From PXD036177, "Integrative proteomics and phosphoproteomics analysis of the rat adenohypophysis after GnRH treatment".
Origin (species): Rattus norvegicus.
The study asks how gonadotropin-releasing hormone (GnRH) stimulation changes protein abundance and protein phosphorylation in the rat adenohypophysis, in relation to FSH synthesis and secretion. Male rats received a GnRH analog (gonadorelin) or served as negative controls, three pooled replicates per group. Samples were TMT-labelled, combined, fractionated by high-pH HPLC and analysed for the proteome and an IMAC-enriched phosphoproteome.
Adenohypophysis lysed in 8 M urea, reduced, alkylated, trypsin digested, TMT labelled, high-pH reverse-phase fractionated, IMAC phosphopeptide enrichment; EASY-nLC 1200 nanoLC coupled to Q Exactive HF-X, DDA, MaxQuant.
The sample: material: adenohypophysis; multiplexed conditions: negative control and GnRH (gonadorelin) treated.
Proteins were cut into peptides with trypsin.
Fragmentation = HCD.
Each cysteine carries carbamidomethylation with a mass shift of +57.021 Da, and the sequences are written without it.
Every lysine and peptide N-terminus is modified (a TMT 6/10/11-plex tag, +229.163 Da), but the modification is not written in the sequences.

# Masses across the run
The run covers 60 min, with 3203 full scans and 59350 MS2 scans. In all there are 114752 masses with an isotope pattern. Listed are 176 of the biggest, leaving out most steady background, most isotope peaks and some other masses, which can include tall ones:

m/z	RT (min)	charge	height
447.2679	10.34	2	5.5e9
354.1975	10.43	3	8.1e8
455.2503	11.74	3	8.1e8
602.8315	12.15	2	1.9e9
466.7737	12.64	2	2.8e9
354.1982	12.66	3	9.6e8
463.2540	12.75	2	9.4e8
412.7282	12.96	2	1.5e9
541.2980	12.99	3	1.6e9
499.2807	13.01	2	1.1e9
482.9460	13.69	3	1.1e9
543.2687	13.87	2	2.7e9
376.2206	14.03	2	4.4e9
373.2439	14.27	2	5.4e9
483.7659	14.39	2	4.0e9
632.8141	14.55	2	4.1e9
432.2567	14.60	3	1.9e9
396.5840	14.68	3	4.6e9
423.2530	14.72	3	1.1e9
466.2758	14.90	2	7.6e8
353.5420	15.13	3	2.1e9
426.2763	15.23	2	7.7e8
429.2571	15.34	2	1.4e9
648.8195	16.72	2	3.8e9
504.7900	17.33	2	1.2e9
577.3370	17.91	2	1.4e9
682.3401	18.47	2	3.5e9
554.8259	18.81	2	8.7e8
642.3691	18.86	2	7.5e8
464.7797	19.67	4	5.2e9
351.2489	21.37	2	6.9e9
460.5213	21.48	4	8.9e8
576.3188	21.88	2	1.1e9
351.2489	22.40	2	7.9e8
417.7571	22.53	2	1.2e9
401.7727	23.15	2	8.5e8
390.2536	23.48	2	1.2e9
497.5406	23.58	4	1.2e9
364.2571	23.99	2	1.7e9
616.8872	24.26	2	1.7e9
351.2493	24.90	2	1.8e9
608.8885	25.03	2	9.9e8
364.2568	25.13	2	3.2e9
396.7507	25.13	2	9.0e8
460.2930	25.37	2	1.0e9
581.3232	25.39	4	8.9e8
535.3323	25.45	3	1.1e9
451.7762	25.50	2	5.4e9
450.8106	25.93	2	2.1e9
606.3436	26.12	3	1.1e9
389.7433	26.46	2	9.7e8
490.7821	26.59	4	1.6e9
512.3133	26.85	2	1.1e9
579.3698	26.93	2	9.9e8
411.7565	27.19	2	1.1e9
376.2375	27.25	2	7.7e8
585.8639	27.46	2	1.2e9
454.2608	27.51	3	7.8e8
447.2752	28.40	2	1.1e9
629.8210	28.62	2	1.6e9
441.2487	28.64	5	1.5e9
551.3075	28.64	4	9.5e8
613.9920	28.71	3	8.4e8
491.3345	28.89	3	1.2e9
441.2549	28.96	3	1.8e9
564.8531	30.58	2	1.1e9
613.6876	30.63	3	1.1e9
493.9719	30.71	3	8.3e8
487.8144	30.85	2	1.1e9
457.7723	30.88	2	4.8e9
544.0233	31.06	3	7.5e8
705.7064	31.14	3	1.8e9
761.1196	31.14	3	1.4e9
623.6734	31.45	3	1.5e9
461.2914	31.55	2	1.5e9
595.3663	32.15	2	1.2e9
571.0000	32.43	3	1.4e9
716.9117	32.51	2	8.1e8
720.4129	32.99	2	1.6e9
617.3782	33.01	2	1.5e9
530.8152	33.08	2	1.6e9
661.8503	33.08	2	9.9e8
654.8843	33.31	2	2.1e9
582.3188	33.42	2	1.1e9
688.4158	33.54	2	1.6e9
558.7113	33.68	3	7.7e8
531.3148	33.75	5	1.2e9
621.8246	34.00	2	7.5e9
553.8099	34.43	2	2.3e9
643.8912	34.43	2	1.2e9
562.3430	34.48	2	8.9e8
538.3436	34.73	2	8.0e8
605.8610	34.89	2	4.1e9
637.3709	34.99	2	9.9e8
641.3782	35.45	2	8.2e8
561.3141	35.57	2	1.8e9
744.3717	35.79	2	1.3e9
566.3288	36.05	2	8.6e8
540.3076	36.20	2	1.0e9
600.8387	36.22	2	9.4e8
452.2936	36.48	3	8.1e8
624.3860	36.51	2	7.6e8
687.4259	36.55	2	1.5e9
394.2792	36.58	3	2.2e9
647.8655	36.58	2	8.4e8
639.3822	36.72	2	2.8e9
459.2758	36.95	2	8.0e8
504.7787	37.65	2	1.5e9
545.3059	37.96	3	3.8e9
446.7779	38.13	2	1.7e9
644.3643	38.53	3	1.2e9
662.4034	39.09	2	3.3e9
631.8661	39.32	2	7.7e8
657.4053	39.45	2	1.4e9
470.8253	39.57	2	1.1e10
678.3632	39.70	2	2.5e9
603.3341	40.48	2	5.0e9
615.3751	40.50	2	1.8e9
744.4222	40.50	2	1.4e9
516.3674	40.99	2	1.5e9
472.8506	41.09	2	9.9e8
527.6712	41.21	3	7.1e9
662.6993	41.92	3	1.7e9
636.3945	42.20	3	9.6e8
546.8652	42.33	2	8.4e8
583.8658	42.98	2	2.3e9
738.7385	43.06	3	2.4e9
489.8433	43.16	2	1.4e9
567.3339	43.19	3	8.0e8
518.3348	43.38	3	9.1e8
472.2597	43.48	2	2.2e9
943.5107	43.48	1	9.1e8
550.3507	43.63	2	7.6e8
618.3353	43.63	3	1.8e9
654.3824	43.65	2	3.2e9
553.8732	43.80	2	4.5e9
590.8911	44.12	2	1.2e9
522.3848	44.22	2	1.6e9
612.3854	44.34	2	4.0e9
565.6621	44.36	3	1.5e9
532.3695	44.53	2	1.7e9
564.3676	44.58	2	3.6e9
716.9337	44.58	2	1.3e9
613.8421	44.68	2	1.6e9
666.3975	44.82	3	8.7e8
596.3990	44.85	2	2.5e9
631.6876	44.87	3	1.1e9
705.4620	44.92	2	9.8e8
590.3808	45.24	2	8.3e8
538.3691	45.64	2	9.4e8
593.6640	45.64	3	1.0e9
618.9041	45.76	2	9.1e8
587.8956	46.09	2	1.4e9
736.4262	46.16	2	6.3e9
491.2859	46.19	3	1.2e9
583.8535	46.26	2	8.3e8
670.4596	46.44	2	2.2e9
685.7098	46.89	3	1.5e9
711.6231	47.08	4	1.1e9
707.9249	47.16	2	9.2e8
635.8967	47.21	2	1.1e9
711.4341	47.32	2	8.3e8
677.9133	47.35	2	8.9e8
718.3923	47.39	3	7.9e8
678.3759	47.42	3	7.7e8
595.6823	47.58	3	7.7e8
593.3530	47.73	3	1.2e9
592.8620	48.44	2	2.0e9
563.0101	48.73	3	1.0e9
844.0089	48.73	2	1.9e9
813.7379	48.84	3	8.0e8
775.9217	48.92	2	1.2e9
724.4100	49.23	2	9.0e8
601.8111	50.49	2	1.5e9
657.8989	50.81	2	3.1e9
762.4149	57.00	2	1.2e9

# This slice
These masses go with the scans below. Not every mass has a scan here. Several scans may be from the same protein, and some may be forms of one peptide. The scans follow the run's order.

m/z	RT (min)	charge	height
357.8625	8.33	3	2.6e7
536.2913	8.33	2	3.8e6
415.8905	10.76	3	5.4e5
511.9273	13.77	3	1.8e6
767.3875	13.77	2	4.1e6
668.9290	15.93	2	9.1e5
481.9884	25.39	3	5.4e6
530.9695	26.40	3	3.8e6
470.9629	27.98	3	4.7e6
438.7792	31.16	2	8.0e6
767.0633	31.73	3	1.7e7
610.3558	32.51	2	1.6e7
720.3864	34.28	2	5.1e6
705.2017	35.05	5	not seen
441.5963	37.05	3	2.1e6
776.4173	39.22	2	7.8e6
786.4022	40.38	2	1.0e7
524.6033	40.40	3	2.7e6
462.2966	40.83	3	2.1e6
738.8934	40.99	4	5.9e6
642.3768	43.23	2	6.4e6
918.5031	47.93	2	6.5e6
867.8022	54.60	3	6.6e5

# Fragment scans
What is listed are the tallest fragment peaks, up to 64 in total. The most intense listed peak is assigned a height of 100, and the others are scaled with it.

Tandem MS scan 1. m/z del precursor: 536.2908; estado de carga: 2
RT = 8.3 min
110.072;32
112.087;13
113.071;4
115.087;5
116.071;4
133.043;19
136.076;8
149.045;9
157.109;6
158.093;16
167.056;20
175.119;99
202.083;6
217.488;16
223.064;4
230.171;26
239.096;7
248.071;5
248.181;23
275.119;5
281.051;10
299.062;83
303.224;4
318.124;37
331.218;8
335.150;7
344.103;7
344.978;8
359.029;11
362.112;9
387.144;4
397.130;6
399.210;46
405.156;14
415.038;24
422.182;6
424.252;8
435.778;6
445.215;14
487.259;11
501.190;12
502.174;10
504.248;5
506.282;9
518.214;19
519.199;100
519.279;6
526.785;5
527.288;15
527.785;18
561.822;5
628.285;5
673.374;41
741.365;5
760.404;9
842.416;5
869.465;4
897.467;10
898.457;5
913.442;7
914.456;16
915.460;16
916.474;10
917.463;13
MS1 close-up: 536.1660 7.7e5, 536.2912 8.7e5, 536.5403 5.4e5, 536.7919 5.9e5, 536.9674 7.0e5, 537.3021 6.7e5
Peak annotations:
ion	m/z
y1 +R	175.119
y3 +SH	399.210
y6 +GGD	628.285
y7 +L	741.365
b1 +T	331.218
b5	673.374
b6 +S	760.404
b7 +H	897.467
y1-H2O	157.109
y1-NH3	158.093
a1	303.224
a7	869.465
prec-H2O²⁺	527.288
H immonium	110.072
R-NH3 immonium	112.087
intact tag	230.171
prec-H2O²⁺ M+1	527.785
Assignment: TLGGDSHR - 98%

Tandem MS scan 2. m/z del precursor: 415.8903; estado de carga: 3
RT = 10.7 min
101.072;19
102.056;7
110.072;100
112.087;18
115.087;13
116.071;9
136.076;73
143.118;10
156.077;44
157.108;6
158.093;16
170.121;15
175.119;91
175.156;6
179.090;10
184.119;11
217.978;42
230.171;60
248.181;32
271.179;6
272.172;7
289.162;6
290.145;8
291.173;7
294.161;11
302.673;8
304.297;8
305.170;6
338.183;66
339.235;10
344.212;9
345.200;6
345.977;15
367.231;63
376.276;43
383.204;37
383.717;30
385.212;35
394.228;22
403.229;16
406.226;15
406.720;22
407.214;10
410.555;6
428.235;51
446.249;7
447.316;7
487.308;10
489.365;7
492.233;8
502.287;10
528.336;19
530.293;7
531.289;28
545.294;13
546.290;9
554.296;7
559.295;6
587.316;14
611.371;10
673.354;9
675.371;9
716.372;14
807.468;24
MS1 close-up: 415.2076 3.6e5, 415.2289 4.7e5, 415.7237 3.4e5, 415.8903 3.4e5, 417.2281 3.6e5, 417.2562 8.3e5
Peak annotations:
ion	m/z
y1 +R	175.119
y2 +D	290.145
y3 +I	403.229
y4 +Q	531.289
y6 +GQ	716.372
b1 +H	367.231
b1²⁺	184.119
b2 +Y	530.293
b3 +G	587.316
b3²⁺	294.161
y1-H2O	157.108
y1-NH3	158.093
a1	339.235
Q immonium	101.072
H immonium	110.072
R-NH3 immonium	112.087
Y immonium	136.076
intact tag	230.171
Assignment: HYGQQIDR - 99%

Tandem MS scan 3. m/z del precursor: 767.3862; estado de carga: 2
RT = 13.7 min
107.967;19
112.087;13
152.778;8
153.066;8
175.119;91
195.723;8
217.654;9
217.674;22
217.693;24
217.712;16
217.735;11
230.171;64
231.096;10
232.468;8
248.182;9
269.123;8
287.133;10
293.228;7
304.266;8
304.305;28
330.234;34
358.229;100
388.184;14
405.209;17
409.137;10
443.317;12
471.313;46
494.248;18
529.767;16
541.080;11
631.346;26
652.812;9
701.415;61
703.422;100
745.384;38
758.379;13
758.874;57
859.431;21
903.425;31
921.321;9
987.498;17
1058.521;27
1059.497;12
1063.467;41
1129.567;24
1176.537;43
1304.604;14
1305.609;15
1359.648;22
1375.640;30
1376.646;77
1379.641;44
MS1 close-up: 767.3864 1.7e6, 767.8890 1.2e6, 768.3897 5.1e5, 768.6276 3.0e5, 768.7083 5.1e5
Peak annotations:
ion	m/z
y1 +R	175.119
y3 +TE	405.209
y9	903.425
y10 +C	1063.467
y11 +L	1176.537
b1 +Q	358.229
b2 +L	471.313
b3 +C	631.346
b5 +GG	745.384
b6 +N	859.431
b7 +Q	987.498
b8 +A	1058.521
b9 +A	1129.567
b11 +TE	1359.648
y2-NH3	287.133
y3-NH3	388.184
a1	330.234
a2	443.317
prec-H2O²⁺	758.379
prec-NH3²⁺	758.874
internal TE	231.096
R-NH3 immonium	112.087
intact tag	230.171
Assignment: QLCGGNQAATER - 99%

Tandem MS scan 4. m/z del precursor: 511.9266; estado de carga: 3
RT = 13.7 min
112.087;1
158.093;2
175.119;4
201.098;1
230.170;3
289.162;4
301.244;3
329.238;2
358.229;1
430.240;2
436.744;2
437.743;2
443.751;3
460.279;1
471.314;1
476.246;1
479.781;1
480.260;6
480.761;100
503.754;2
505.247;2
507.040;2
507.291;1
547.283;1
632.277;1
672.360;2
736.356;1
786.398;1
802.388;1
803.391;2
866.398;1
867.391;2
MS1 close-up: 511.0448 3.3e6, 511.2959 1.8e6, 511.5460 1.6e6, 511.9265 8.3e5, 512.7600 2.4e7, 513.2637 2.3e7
The same neutral mass as scan 3, at another charge and at about the same time. Recurring here: that scan's b1, b2 and y1.
Peak annotations:
ion	m/z
y1 +R	175.119
y4 +ATE	476.246
y5 +A	547.283
b1 +Q	358.229
b2 +L	471.314
y1-NH3	158.093
R-NH3 immonium	112.087
intact tag	230.170
Assignment: QLCGGNQAATER - 90%

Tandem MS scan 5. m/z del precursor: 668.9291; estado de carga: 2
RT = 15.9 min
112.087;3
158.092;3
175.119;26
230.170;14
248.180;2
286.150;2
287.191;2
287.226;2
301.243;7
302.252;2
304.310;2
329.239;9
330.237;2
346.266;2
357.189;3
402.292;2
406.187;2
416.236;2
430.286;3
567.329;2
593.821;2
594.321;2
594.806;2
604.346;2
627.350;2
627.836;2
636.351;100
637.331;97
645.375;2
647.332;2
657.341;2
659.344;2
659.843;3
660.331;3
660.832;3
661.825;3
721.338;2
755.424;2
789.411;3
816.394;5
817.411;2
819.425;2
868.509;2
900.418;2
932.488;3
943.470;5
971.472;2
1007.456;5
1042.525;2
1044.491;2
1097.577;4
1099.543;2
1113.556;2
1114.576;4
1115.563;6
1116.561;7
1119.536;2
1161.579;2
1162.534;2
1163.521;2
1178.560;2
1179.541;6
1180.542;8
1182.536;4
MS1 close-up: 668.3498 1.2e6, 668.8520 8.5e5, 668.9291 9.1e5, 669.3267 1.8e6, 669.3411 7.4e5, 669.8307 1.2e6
Peak annotations: no ion series assigned
Assignment: none found

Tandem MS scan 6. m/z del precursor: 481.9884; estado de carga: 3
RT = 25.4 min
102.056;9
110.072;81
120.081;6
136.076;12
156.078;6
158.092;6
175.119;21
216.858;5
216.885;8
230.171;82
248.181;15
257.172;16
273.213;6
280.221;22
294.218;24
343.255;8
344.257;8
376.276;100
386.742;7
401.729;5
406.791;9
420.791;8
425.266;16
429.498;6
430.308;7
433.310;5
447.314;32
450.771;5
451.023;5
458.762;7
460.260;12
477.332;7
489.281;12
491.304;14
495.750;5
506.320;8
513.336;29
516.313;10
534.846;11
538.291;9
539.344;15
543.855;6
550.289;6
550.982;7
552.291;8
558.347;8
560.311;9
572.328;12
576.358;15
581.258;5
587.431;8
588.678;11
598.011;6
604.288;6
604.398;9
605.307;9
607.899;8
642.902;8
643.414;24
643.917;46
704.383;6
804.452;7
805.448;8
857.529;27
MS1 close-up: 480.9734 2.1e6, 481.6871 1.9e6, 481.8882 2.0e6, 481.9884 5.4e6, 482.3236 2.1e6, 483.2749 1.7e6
Peak annotations:
ion	m/z
y1 +K	376.276
y2 +D	491.304
y6	857.529
b1 +K	587.431
b1²⁺	294.218
b4²⁺ +PGV	420.791
b5²⁺ +I	477.332
b6²⁺ +D	534.846
intact tag	230.171
Assignment: KPGVIDK - 95%

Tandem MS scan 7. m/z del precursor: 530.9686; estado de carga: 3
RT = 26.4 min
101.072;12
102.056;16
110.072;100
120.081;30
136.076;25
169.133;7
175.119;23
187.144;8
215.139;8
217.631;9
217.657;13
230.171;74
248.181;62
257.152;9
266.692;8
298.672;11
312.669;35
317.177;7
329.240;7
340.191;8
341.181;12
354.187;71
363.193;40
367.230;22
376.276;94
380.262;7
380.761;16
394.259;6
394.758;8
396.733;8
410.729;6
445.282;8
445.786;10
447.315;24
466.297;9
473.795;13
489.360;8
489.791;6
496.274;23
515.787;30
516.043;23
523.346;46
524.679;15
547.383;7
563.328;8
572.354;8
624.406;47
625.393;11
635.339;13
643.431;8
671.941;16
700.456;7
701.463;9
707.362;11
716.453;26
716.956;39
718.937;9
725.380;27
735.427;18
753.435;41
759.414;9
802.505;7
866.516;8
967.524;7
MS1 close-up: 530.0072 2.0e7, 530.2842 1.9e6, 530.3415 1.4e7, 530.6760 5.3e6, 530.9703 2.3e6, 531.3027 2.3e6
Peak annotations:
ion	m/z
y1 +K	376.276
y2 +F	523.346
y4 +ET	753.435
y5 +L	866.516
b1 +H	367.230
b2 +E	496.274
b3²⁺ +Q	312.669
b4 +T	725.380
b4²⁺	363.193
y4-H2O	735.427
b4-H2O	707.362
b4-H2O²⁺	354.187
b5-H2O²⁺	410.729
internal TL-CO	187.144
internal TL	215.139
Q immonium	101.072
E immonium	102.056
H immonium	110.072
F immonium	120.081
intact tag	230.171
Assignment: HEQTLETFK - 99%

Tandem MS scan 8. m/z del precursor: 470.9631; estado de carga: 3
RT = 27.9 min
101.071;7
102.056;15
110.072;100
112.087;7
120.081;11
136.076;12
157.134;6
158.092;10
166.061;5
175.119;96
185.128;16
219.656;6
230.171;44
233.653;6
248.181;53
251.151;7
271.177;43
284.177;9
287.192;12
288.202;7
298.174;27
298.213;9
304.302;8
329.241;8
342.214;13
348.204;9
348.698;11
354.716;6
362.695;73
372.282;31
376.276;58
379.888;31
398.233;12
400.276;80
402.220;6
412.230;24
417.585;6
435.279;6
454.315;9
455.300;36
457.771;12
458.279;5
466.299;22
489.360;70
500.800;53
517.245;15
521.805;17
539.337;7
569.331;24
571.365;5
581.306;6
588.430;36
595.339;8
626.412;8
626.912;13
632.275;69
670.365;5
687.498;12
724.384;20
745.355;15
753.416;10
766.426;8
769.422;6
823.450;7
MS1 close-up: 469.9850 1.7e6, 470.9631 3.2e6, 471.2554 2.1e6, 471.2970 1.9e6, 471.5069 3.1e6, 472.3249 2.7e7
Peak annotations:
ion	m/z
y1 +K	376.276
y2 +L	489.360
y3 +V	588.430
y4 +V	687.498
b1 +V	329.241
b2 +H	466.299
b2²⁺	233.653
b3 +E	595.339
b3²⁺	298.174
b4 +E	724.384
b4²⁺	362.695
b5 +V	823.450
b5²⁺	412.230
E immonium	102.056
H immonium	110.072
intact tag	230.171
Assignment: VHEEVVLK - 99%

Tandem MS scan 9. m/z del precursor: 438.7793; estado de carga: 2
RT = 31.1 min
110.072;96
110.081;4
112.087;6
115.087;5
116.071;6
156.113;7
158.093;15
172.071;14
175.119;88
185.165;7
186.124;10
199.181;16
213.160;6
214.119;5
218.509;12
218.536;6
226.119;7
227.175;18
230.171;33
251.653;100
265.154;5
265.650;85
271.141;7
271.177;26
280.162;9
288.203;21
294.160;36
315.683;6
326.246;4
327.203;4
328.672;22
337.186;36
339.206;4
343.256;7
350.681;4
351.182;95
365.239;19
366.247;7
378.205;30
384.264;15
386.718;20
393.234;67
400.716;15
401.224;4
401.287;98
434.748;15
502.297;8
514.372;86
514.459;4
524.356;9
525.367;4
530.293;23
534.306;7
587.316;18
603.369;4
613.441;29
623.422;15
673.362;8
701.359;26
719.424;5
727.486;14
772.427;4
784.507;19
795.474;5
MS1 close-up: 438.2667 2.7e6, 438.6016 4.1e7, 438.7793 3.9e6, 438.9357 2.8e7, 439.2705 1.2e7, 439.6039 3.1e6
Peak annotations: no ion series assigned
Assignment: unknown
A peptide near this m/z would explain some peaks: YHGNVILLR [z=3] - y1 175.119, y2 288.203, y3 401.287, y4 514.372, b2 530.293, b3 587.316, y5 613.441, b4 701.359, y6 727.486, y7 784.507

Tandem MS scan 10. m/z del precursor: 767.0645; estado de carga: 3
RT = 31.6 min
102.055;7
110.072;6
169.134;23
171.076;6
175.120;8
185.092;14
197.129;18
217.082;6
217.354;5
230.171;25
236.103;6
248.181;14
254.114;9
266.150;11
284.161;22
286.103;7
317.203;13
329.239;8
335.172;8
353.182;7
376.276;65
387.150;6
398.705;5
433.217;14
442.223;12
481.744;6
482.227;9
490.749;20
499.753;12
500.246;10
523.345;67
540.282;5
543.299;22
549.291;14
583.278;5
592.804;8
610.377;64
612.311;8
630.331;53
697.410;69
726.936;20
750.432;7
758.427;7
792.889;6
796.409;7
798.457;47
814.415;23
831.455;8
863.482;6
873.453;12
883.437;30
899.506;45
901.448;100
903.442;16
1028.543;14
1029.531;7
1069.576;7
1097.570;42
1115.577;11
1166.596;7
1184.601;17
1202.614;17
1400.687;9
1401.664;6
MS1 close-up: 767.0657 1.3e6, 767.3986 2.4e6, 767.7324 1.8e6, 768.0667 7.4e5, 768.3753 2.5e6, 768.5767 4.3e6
Peak annotations:
ion	m/z
y1 +K	376.276
y2 +F	523.345
y3 +S	610.377
y4 +S	697.410
y5 +T	798.457
y6 +T	899.506
y7 +E	1028.543
y8 +S	1115.577
y9 +S	1202.614
b1 +S	317.203
b3 +PE	543.299
b4 +S	630.331
b6 +PS	814.415
b7 +S	901.448
b9 +PV	1097.570
b10 +S	1184.601
b12 +SE	1400.687
y8-H2O²⁺	549.291
y9-H2O²⁺	592.804
b6-H2O	796.409
b7-H2O	883.437
b10-H2O	1166.596
a7	873.453
a9	1069.576
internal PV-CO	169.134
internal SP	185.092
internal PV	197.129
internal ES	217.082
internal SPV-H2O	266.150
internal SPV	284.161
E immonium	102.055
intact tag	230.171
Assignment: SPESPSSPVSSETTSSFK - 99%

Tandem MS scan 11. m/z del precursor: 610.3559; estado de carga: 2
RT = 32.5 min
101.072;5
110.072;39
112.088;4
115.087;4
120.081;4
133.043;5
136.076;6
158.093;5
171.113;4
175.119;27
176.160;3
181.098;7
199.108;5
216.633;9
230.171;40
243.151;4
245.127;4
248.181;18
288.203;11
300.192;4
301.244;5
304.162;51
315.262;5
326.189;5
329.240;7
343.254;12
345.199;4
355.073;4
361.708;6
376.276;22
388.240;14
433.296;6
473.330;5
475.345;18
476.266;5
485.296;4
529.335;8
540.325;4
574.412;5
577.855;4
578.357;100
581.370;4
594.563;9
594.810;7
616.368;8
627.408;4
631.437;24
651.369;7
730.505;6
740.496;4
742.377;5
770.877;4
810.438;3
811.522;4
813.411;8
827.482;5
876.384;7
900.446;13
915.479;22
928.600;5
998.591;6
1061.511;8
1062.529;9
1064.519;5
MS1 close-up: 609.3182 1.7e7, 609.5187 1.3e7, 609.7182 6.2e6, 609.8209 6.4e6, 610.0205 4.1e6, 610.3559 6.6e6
Peak annotations:
ion	m/z
y1 +R	175.119
b1 +V	329.240
b4 +QGI	627.408
b5 +L	740.496
b6 +A	811.522
y1-NH3	158.093
y2-NH3	245.127
y8-CH4SO	827.482
a1	301.244
prec-CH4SO²⁺	578.357
Q immonium	101.072
R-NH3 immonium	112.088
intact tag	230.171
Assignment: VQGILAM(+15.99)SR - 65% or none of these - 35%

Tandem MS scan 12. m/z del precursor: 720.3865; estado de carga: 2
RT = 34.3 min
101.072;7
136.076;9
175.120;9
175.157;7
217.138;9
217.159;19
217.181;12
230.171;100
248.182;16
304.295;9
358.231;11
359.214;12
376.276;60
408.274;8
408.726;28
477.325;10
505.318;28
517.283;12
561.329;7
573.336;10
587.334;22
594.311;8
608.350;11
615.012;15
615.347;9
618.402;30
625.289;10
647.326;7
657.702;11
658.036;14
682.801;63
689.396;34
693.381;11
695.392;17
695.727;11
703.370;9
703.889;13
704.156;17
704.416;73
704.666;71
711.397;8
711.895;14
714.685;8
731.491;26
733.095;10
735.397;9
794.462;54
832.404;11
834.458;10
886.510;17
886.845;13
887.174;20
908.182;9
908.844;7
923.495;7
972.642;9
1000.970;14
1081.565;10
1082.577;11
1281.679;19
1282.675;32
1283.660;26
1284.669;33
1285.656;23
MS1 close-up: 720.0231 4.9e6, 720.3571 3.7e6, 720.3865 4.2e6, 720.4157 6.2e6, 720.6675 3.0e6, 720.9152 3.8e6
Peak annotations:
ion	m/z
y1 +K	376.276
y2 +T	477.325
y5 +WEM	923.495
y7 +SA	1081.565
b1 +E	359.214
b3 +SA	517.283
b4 +W	703.370
b5 +E	832.404
intact tag	230.171
y7 M+1	1082.577
Assignment: ESAWEMTK - 90%

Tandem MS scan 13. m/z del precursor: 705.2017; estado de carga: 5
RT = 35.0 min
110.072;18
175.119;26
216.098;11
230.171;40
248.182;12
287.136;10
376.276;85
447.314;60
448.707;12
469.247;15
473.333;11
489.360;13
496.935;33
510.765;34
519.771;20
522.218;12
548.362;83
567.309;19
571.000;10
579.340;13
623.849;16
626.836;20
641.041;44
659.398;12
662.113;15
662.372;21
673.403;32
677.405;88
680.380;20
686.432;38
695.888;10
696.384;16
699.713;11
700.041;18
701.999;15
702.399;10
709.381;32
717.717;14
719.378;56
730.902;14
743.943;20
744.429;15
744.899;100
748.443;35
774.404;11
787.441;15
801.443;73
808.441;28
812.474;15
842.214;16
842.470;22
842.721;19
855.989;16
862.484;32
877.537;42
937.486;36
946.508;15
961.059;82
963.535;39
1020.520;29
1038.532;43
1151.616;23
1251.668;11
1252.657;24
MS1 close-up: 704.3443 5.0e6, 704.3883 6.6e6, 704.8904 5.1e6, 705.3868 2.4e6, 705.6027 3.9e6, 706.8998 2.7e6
Peak annotations:
ion	m/z
y1 +K	376.276
y2 +L	489.360
y5 +PYQ	877.537
y7²⁺ +HK	686.432
y8²⁺ +D	743.943
y9²⁺ +H	812.474
y10²⁺ +S	855.989
y10³⁺	571.000
y12²⁺ +PL	961.059
y12³⁺	641.041
b5	774.404
b7²⁺ +KD	623.849
b9²⁺ +GN	709.381
b10²⁺ +A	744.899
b11²⁺ +I	801.443
b16³⁺	717.717
H immonium	110.072
intact tag	230.171
Assignment: GVLCDKDGNAIPLSHDHKPYQLK - 99%
Probable second peptide in the scan: TFTTQETITNAETAK [z=3] - y2 447.314, y3 548.362, y4 677.405, b4 680.380, y5 748.443, b5 808.441, y6 862.484, b6 937.486, y7 963.535, b7 1038.532, b8 1151.616

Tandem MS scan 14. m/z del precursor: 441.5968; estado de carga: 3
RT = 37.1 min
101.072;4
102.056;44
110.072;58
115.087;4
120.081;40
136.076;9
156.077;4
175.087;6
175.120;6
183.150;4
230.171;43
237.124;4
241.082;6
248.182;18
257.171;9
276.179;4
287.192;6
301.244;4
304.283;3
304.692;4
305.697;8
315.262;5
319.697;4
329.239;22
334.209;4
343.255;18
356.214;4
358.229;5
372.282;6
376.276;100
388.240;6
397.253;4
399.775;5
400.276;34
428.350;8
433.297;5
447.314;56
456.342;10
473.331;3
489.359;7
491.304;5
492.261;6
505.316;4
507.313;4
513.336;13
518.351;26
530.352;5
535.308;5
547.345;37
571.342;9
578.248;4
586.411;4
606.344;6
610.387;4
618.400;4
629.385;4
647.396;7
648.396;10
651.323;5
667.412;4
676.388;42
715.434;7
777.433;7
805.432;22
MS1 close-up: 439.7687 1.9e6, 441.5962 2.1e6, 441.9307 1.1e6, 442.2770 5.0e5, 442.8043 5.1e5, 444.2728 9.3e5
Peak annotations:
ion	m/z
y1 +K	376.276
y2 +A	447.314
y3 +A	518.351
y4 +E	647.396
b1 +G	287.192
b2 +L	400.276
b3 +F	547.345
b4 +E	676.388
b5 +E	805.432
y4-H2O	629.385
a2	372.282
a4	648.396
a5	777.433
E immonium	102.056
F immonium	120.081
intact tag	230.171
Assignment: GLFEEAAK - 99%

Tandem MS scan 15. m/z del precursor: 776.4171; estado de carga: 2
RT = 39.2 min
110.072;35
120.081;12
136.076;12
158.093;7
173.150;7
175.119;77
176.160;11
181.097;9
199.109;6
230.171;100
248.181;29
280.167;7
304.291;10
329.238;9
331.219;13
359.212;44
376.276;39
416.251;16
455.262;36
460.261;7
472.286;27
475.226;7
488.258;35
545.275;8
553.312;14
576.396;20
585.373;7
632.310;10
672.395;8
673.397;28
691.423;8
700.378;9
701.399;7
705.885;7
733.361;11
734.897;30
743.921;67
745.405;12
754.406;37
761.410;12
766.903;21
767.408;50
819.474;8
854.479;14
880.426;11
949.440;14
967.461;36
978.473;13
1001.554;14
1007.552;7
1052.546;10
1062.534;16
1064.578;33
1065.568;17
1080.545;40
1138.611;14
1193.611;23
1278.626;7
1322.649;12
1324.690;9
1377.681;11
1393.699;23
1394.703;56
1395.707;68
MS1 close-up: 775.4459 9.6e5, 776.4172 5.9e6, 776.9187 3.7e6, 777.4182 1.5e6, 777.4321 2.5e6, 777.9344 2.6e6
Peak annotations:
ion	m/z
y1 +R	175.119
y4 +PTV	472.286
y5 +L	585.373
y6 +S	672.395
y7 +F	819.474
y9 +ST	1007.552
y10 +G	1064.578
y11 +E	1193.611
b1 +E	359.212
b2 +E	488.258
b3 +G	545.275
b4 +S	632.310
b5 +T	733.361
b6 +F	880.426
b7 +S	967.461
b8 +L	1080.545
b10 +PT	1278.626
y1-NH3	158.093
y4-NH3	455.262
b7-H2O	949.440
b8-H2O	1062.534
a1	331.219
a2	460.261
a8	1052.546
prec-H2O²⁺	767.408
F immonium	120.081
intact tag	230.171
Assignment: EEGSTFSLPTVR - 99%

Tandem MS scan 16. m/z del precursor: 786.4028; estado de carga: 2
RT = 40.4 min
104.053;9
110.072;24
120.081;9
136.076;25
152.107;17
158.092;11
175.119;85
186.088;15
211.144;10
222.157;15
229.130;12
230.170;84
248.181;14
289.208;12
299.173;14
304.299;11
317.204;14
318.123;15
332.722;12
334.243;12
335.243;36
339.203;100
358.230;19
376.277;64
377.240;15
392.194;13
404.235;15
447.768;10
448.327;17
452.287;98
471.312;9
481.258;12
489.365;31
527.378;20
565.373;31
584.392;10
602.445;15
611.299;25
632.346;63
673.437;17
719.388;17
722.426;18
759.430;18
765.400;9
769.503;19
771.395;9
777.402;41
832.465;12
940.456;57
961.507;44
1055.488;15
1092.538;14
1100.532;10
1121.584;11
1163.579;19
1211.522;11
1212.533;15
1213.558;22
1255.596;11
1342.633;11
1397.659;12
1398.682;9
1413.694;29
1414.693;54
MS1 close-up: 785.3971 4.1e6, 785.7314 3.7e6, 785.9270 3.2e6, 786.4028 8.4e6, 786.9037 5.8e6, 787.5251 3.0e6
Peak annotations:
ion	m/z
y1 +R	175.119
y5	611.299
y8 +SIE	940.456
y9 +D	1055.488
y11 +SL	1255.596
b1 +S	317.204
b2 +S	404.235
b4 +LD	632.346
b5 +S	719.388
b6 +I	832.465
b7 +E	961.507
b8 +M	1092.538
b9 +A	1163.579
y1-NH3	158.092
y2-NH3	229.130
y3-NH3	392.194
a1	289.208
prec-H2O²⁺	777.402
M immonium	104.053
Y immonium	136.076
intact tag	230.170
Assignment: SSLDSIEMAYAR - 99%

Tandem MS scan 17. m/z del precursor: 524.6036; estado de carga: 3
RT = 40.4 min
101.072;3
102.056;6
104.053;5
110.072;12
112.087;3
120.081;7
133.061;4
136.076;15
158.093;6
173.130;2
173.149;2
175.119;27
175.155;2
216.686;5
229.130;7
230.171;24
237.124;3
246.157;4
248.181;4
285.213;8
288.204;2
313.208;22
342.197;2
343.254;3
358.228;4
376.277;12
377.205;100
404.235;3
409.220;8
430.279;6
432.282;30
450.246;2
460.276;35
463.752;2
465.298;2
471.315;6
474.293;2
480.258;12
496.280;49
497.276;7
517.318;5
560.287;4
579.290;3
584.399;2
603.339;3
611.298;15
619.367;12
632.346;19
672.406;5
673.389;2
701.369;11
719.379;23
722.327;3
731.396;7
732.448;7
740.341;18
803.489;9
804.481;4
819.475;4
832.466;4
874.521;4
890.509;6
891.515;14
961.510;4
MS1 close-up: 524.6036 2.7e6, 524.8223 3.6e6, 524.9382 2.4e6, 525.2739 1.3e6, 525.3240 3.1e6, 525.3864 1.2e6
The same neutral mass as scan 16, in a different charge state and at about the same time. Shared peaks include scan 16's b2, b4, b5, b6, b7, y1 and y5.
Peak annotations:
ion	m/z
y1 +R	175.119
y2 +A	246.157
y3 +Y	409.220
y4 +A	480.258
y5 +M	611.298
y6 +E	740.341
b2 +SS	404.235
b3 +L	517.318
b4 +D	632.346
b5 +S	719.379
b6 +I	832.466
b7 +E	961.510
y1-NH3	158.093
y2-NH3	229.130
y6-H2O	722.327
b5-H2O	701.369
E immonium	102.056
M immonium	104.053
R-NH3 immonium	112.087
Y immonium	136.076
intact tag	230.171
Assignment: SSLDSIEMAYAR - 99%

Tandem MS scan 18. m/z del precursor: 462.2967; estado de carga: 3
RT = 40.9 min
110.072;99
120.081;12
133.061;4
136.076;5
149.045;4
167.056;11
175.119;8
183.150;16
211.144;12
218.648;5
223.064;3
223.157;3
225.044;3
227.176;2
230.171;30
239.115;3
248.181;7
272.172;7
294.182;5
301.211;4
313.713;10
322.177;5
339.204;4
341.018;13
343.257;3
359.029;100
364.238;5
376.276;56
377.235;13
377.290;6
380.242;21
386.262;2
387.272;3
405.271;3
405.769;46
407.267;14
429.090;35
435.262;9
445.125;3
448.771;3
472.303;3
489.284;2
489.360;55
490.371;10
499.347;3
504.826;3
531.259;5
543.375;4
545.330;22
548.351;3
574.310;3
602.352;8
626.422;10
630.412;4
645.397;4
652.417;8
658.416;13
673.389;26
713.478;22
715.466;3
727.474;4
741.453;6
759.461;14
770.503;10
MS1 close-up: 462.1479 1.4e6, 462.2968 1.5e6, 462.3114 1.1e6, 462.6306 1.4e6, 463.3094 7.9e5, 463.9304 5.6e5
Peak annotations:
ion	m/z
y1 +K	376.276
y2 +L	489.360
y3 +H	626.422
y3²⁺	313.713
y4 +T	727.474
y4²⁺	364.238
y7²⁺ +PAI	504.826
b1 +F	377.235
b3 +PA	545.330
b4 +I	658.416
b5 +T	759.461
b6²⁺ +H	448.771
b5-H2O	741.453
H immonium	110.072
F immonium	120.081
intact tag	230.171
Assignment: FPAITHLK - 99%

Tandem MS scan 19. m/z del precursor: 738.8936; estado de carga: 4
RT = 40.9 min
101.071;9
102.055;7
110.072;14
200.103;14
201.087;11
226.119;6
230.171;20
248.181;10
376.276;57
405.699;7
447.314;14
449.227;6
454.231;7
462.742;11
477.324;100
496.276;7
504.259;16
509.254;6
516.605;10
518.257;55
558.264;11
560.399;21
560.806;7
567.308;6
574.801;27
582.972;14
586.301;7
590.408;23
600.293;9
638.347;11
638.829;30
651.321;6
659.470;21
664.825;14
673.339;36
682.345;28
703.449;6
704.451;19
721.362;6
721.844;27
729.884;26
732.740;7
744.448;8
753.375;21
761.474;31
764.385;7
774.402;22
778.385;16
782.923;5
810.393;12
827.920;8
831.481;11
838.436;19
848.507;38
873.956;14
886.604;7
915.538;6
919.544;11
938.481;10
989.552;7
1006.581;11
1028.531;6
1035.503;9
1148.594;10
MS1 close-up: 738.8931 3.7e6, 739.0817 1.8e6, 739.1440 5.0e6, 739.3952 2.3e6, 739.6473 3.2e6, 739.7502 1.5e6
Peak annotations:
ion	m/z
y1 +K	376.276
y2 +T	477.324
y3 +L	590.408
y4 +N	704.451
y5 +G	761.474
y6 +S	848.507
y7 +A	919.544
y8 +S	1006.581
b2 +EH	496.276
b3 +A	567.308
b4 +A	638.347
b5 +D	753.375
b6 +G	810.393
b6²⁺	405.699
b7²⁺ +P	454.231
b8 +Q	1035.503
b8²⁺	518.257
b9 +L	1148.594
b9²⁺	574.801
b10²⁺ +Q	638.829
b11²⁺ +S	682.345
b13²⁺ +LA	774.402
b14²⁺ +Q	838.436
b15²⁺ +A	873.956
b16²⁺ +E	938.481
y5-NH3	744.448
y6-NH3	831.481
y8-NH3	989.552
b8-H2O²⁺	509.254
b11-H2O²⁺	673.339
b12-H2O²⁺	729.884
internal AQ	200.103
internal AE	201.087
internal PQ	226.119
Q immonium	101.071
E immonium	102.055
H immonium	110.072
intact tag	230.171
Assignment: EHAADGPQLQSLAQAEASASGNLTK - 99%

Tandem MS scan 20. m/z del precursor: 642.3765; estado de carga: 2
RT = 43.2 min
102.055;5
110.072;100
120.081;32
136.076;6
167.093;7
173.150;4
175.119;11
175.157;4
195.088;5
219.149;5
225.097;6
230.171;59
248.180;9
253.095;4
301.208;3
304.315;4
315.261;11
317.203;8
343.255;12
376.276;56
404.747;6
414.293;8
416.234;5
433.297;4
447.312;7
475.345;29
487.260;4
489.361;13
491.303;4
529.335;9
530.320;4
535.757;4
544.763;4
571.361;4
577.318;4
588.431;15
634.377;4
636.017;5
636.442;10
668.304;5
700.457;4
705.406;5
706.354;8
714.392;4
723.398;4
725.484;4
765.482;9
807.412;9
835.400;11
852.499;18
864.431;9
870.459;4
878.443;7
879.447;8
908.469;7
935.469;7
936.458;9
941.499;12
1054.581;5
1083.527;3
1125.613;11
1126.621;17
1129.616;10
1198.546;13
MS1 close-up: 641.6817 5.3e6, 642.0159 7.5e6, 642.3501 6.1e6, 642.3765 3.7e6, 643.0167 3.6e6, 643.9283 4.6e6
Peak annotations:
ion	m/z
y1 +K	376.276
y2 +D	491.303
y4 +TM	723.398
y5 +F	870.459
y6 +A	941.499
b1 +I	343.255
b2 +A	414.293
b6	908.469
a1	315.261
F immonium	120.081
intact tag	230.171
Assignment: IAFTMDK - 95%

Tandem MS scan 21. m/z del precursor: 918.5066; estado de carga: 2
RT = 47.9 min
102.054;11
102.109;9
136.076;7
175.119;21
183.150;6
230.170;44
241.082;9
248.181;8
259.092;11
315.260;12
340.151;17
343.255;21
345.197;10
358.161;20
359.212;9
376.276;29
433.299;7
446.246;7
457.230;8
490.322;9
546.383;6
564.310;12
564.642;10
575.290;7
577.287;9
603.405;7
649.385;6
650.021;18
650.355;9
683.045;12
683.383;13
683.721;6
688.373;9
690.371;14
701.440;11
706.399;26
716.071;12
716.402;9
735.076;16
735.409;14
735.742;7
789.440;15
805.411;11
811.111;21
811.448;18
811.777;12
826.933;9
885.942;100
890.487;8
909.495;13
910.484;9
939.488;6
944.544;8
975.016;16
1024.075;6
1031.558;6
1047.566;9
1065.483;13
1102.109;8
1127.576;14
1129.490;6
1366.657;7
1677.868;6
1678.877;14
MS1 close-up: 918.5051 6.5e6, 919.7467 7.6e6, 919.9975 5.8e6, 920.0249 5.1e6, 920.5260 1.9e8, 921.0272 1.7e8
Peak annotations:
ion	m/z
y1 +K	376.276
y3 +QV	603.405
y6 +EWE	1047.566
b1 +E	359.212
b2 +S	446.246
b3 +M	577.287
b4 +L	690.371
b5 +V	789.440
prec-H2O²⁺	909.495
E immonium	102.054
intact tag	230.170
Assignment: ESMLVEWEQVK - 90%

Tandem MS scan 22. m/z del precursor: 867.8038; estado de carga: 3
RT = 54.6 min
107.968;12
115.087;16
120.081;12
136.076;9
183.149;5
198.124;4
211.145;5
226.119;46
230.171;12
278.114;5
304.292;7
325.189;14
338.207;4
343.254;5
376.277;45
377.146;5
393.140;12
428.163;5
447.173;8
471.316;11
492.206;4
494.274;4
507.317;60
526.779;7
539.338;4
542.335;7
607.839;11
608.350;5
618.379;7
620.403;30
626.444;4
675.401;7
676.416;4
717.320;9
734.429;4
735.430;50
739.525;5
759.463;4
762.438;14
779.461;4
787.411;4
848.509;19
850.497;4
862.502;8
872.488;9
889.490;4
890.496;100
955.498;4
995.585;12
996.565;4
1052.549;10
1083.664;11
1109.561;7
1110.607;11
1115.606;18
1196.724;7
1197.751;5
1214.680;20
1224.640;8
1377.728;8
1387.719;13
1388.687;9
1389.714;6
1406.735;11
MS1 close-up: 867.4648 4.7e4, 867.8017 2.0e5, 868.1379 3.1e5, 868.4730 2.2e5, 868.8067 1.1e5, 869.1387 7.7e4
Peak annotations:
ion	m/z
y1 +K	376.277
y2 +M	507.317
y3 +I	620.403
y4 +D	735.430
y5 +L	848.509
y6 +F	995.585
y7 +D	1110.607
y8 +N	1224.640
y9 +Y	1387.719
b1 +L	343.254
b2 +Q	471.316
b3 +F	618.379
b4 +G	675.401
b5 +S	762.438
b6 +Q	890.496
b8 +PQ	1115.606
b9 +V	1214.680
b10 +Y	1377.728
y14-NH3²⁺	955.498
b6-H2O	872.488
a6	862.502
internal QP-CO	198.124
internal QP	226.119
internal YN	278.114
internal PQV	325.189
internal NDF	377.146
internal YND	393.140
internal PQVYND	717.320
F immonium	120.081
Y immonium	136.076
intact tag	230.171
Assignment: LQFGSQPQVYNDFLDIMK - 99%

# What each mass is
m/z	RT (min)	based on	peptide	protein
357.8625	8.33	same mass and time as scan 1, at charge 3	TLGGDSHR	Akap12
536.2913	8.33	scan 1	TLGGDSHR	Akap12
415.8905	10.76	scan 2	HYGQQIDR	Elac2
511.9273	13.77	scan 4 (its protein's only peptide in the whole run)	QLCGGNQAATER	Ranbp10 (rests on one peptide)
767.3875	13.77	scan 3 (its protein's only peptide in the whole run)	QLCGGNQAATER	Ranbp10 (rests on one peptide)
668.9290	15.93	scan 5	unassigned	-
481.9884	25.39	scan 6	KPGVIDK	Nup93
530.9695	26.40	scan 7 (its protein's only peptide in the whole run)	HEQTLETFK	Fgd1 (rests on one peptide)
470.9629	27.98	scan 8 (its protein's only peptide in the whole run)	VHEEVVLK	Pcf11 (rests on one peptide)
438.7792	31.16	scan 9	unassigned	-
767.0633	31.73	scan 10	SPESPSSPVSSETTSSFK	Akap12
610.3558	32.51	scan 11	VQGILAM(+15.99)SR (uncertain)	Ppm1l, if the peptide is right
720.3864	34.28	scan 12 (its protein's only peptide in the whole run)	ESAWEMTK	Clcn3 (rests on one peptide)
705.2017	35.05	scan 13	GVLCDKDGNAIPLSHDHKPYQLK	Ppm1l
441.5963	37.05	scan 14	GLFEEAAK	Nup93
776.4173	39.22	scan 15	EEGSTFSLPTVR	Elac2
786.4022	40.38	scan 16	SSLDSIEMAYAR	Nup93
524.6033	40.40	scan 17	SSLDSIEMAYAR	Nup93
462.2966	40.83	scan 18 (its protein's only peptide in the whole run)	FPAITHLK	Med16 (rests on one peptide)
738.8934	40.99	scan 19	EHAADGPQLQSLAQAEASASGNLTK	Akap12
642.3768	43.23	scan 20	IAFTMDK	Sin3a
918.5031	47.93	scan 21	ESMLVEWEQVK	Nup93
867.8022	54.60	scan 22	LQFGSQPQVYNDFLDIMK	Sin3a

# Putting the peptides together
- Scans 1, 10 and 19: 3 peptides of A-kinase anchor protein 12 (Akap12, Q5QD51). These scans cover residues 268-285, 693-700 and 1611-1635 of its 1687 residues.
- Scans 2 and 15: 2 peptides of Zinc phosphodiesterase ELAC protein 2 (Elac2, Q8CGS5). These scans cover residues 406-417 and 526-533 of its 827 residues.
- Scans 6, 14, 16, 17 and 21: 4 peptides of Nuclear pore complex protein Nup93 (Nup93, Q66HC5). These scans cover residues 131-141, 176-187, 594-600 and 620-627 of its 819 residues.
- Scans 20 and 22: 2 peptides of Paired amphipathic helix protein Sin3a (Sin3a, D3ZBP2). These scans cover residues 135-152 and 994-1000 of its 1277 residues.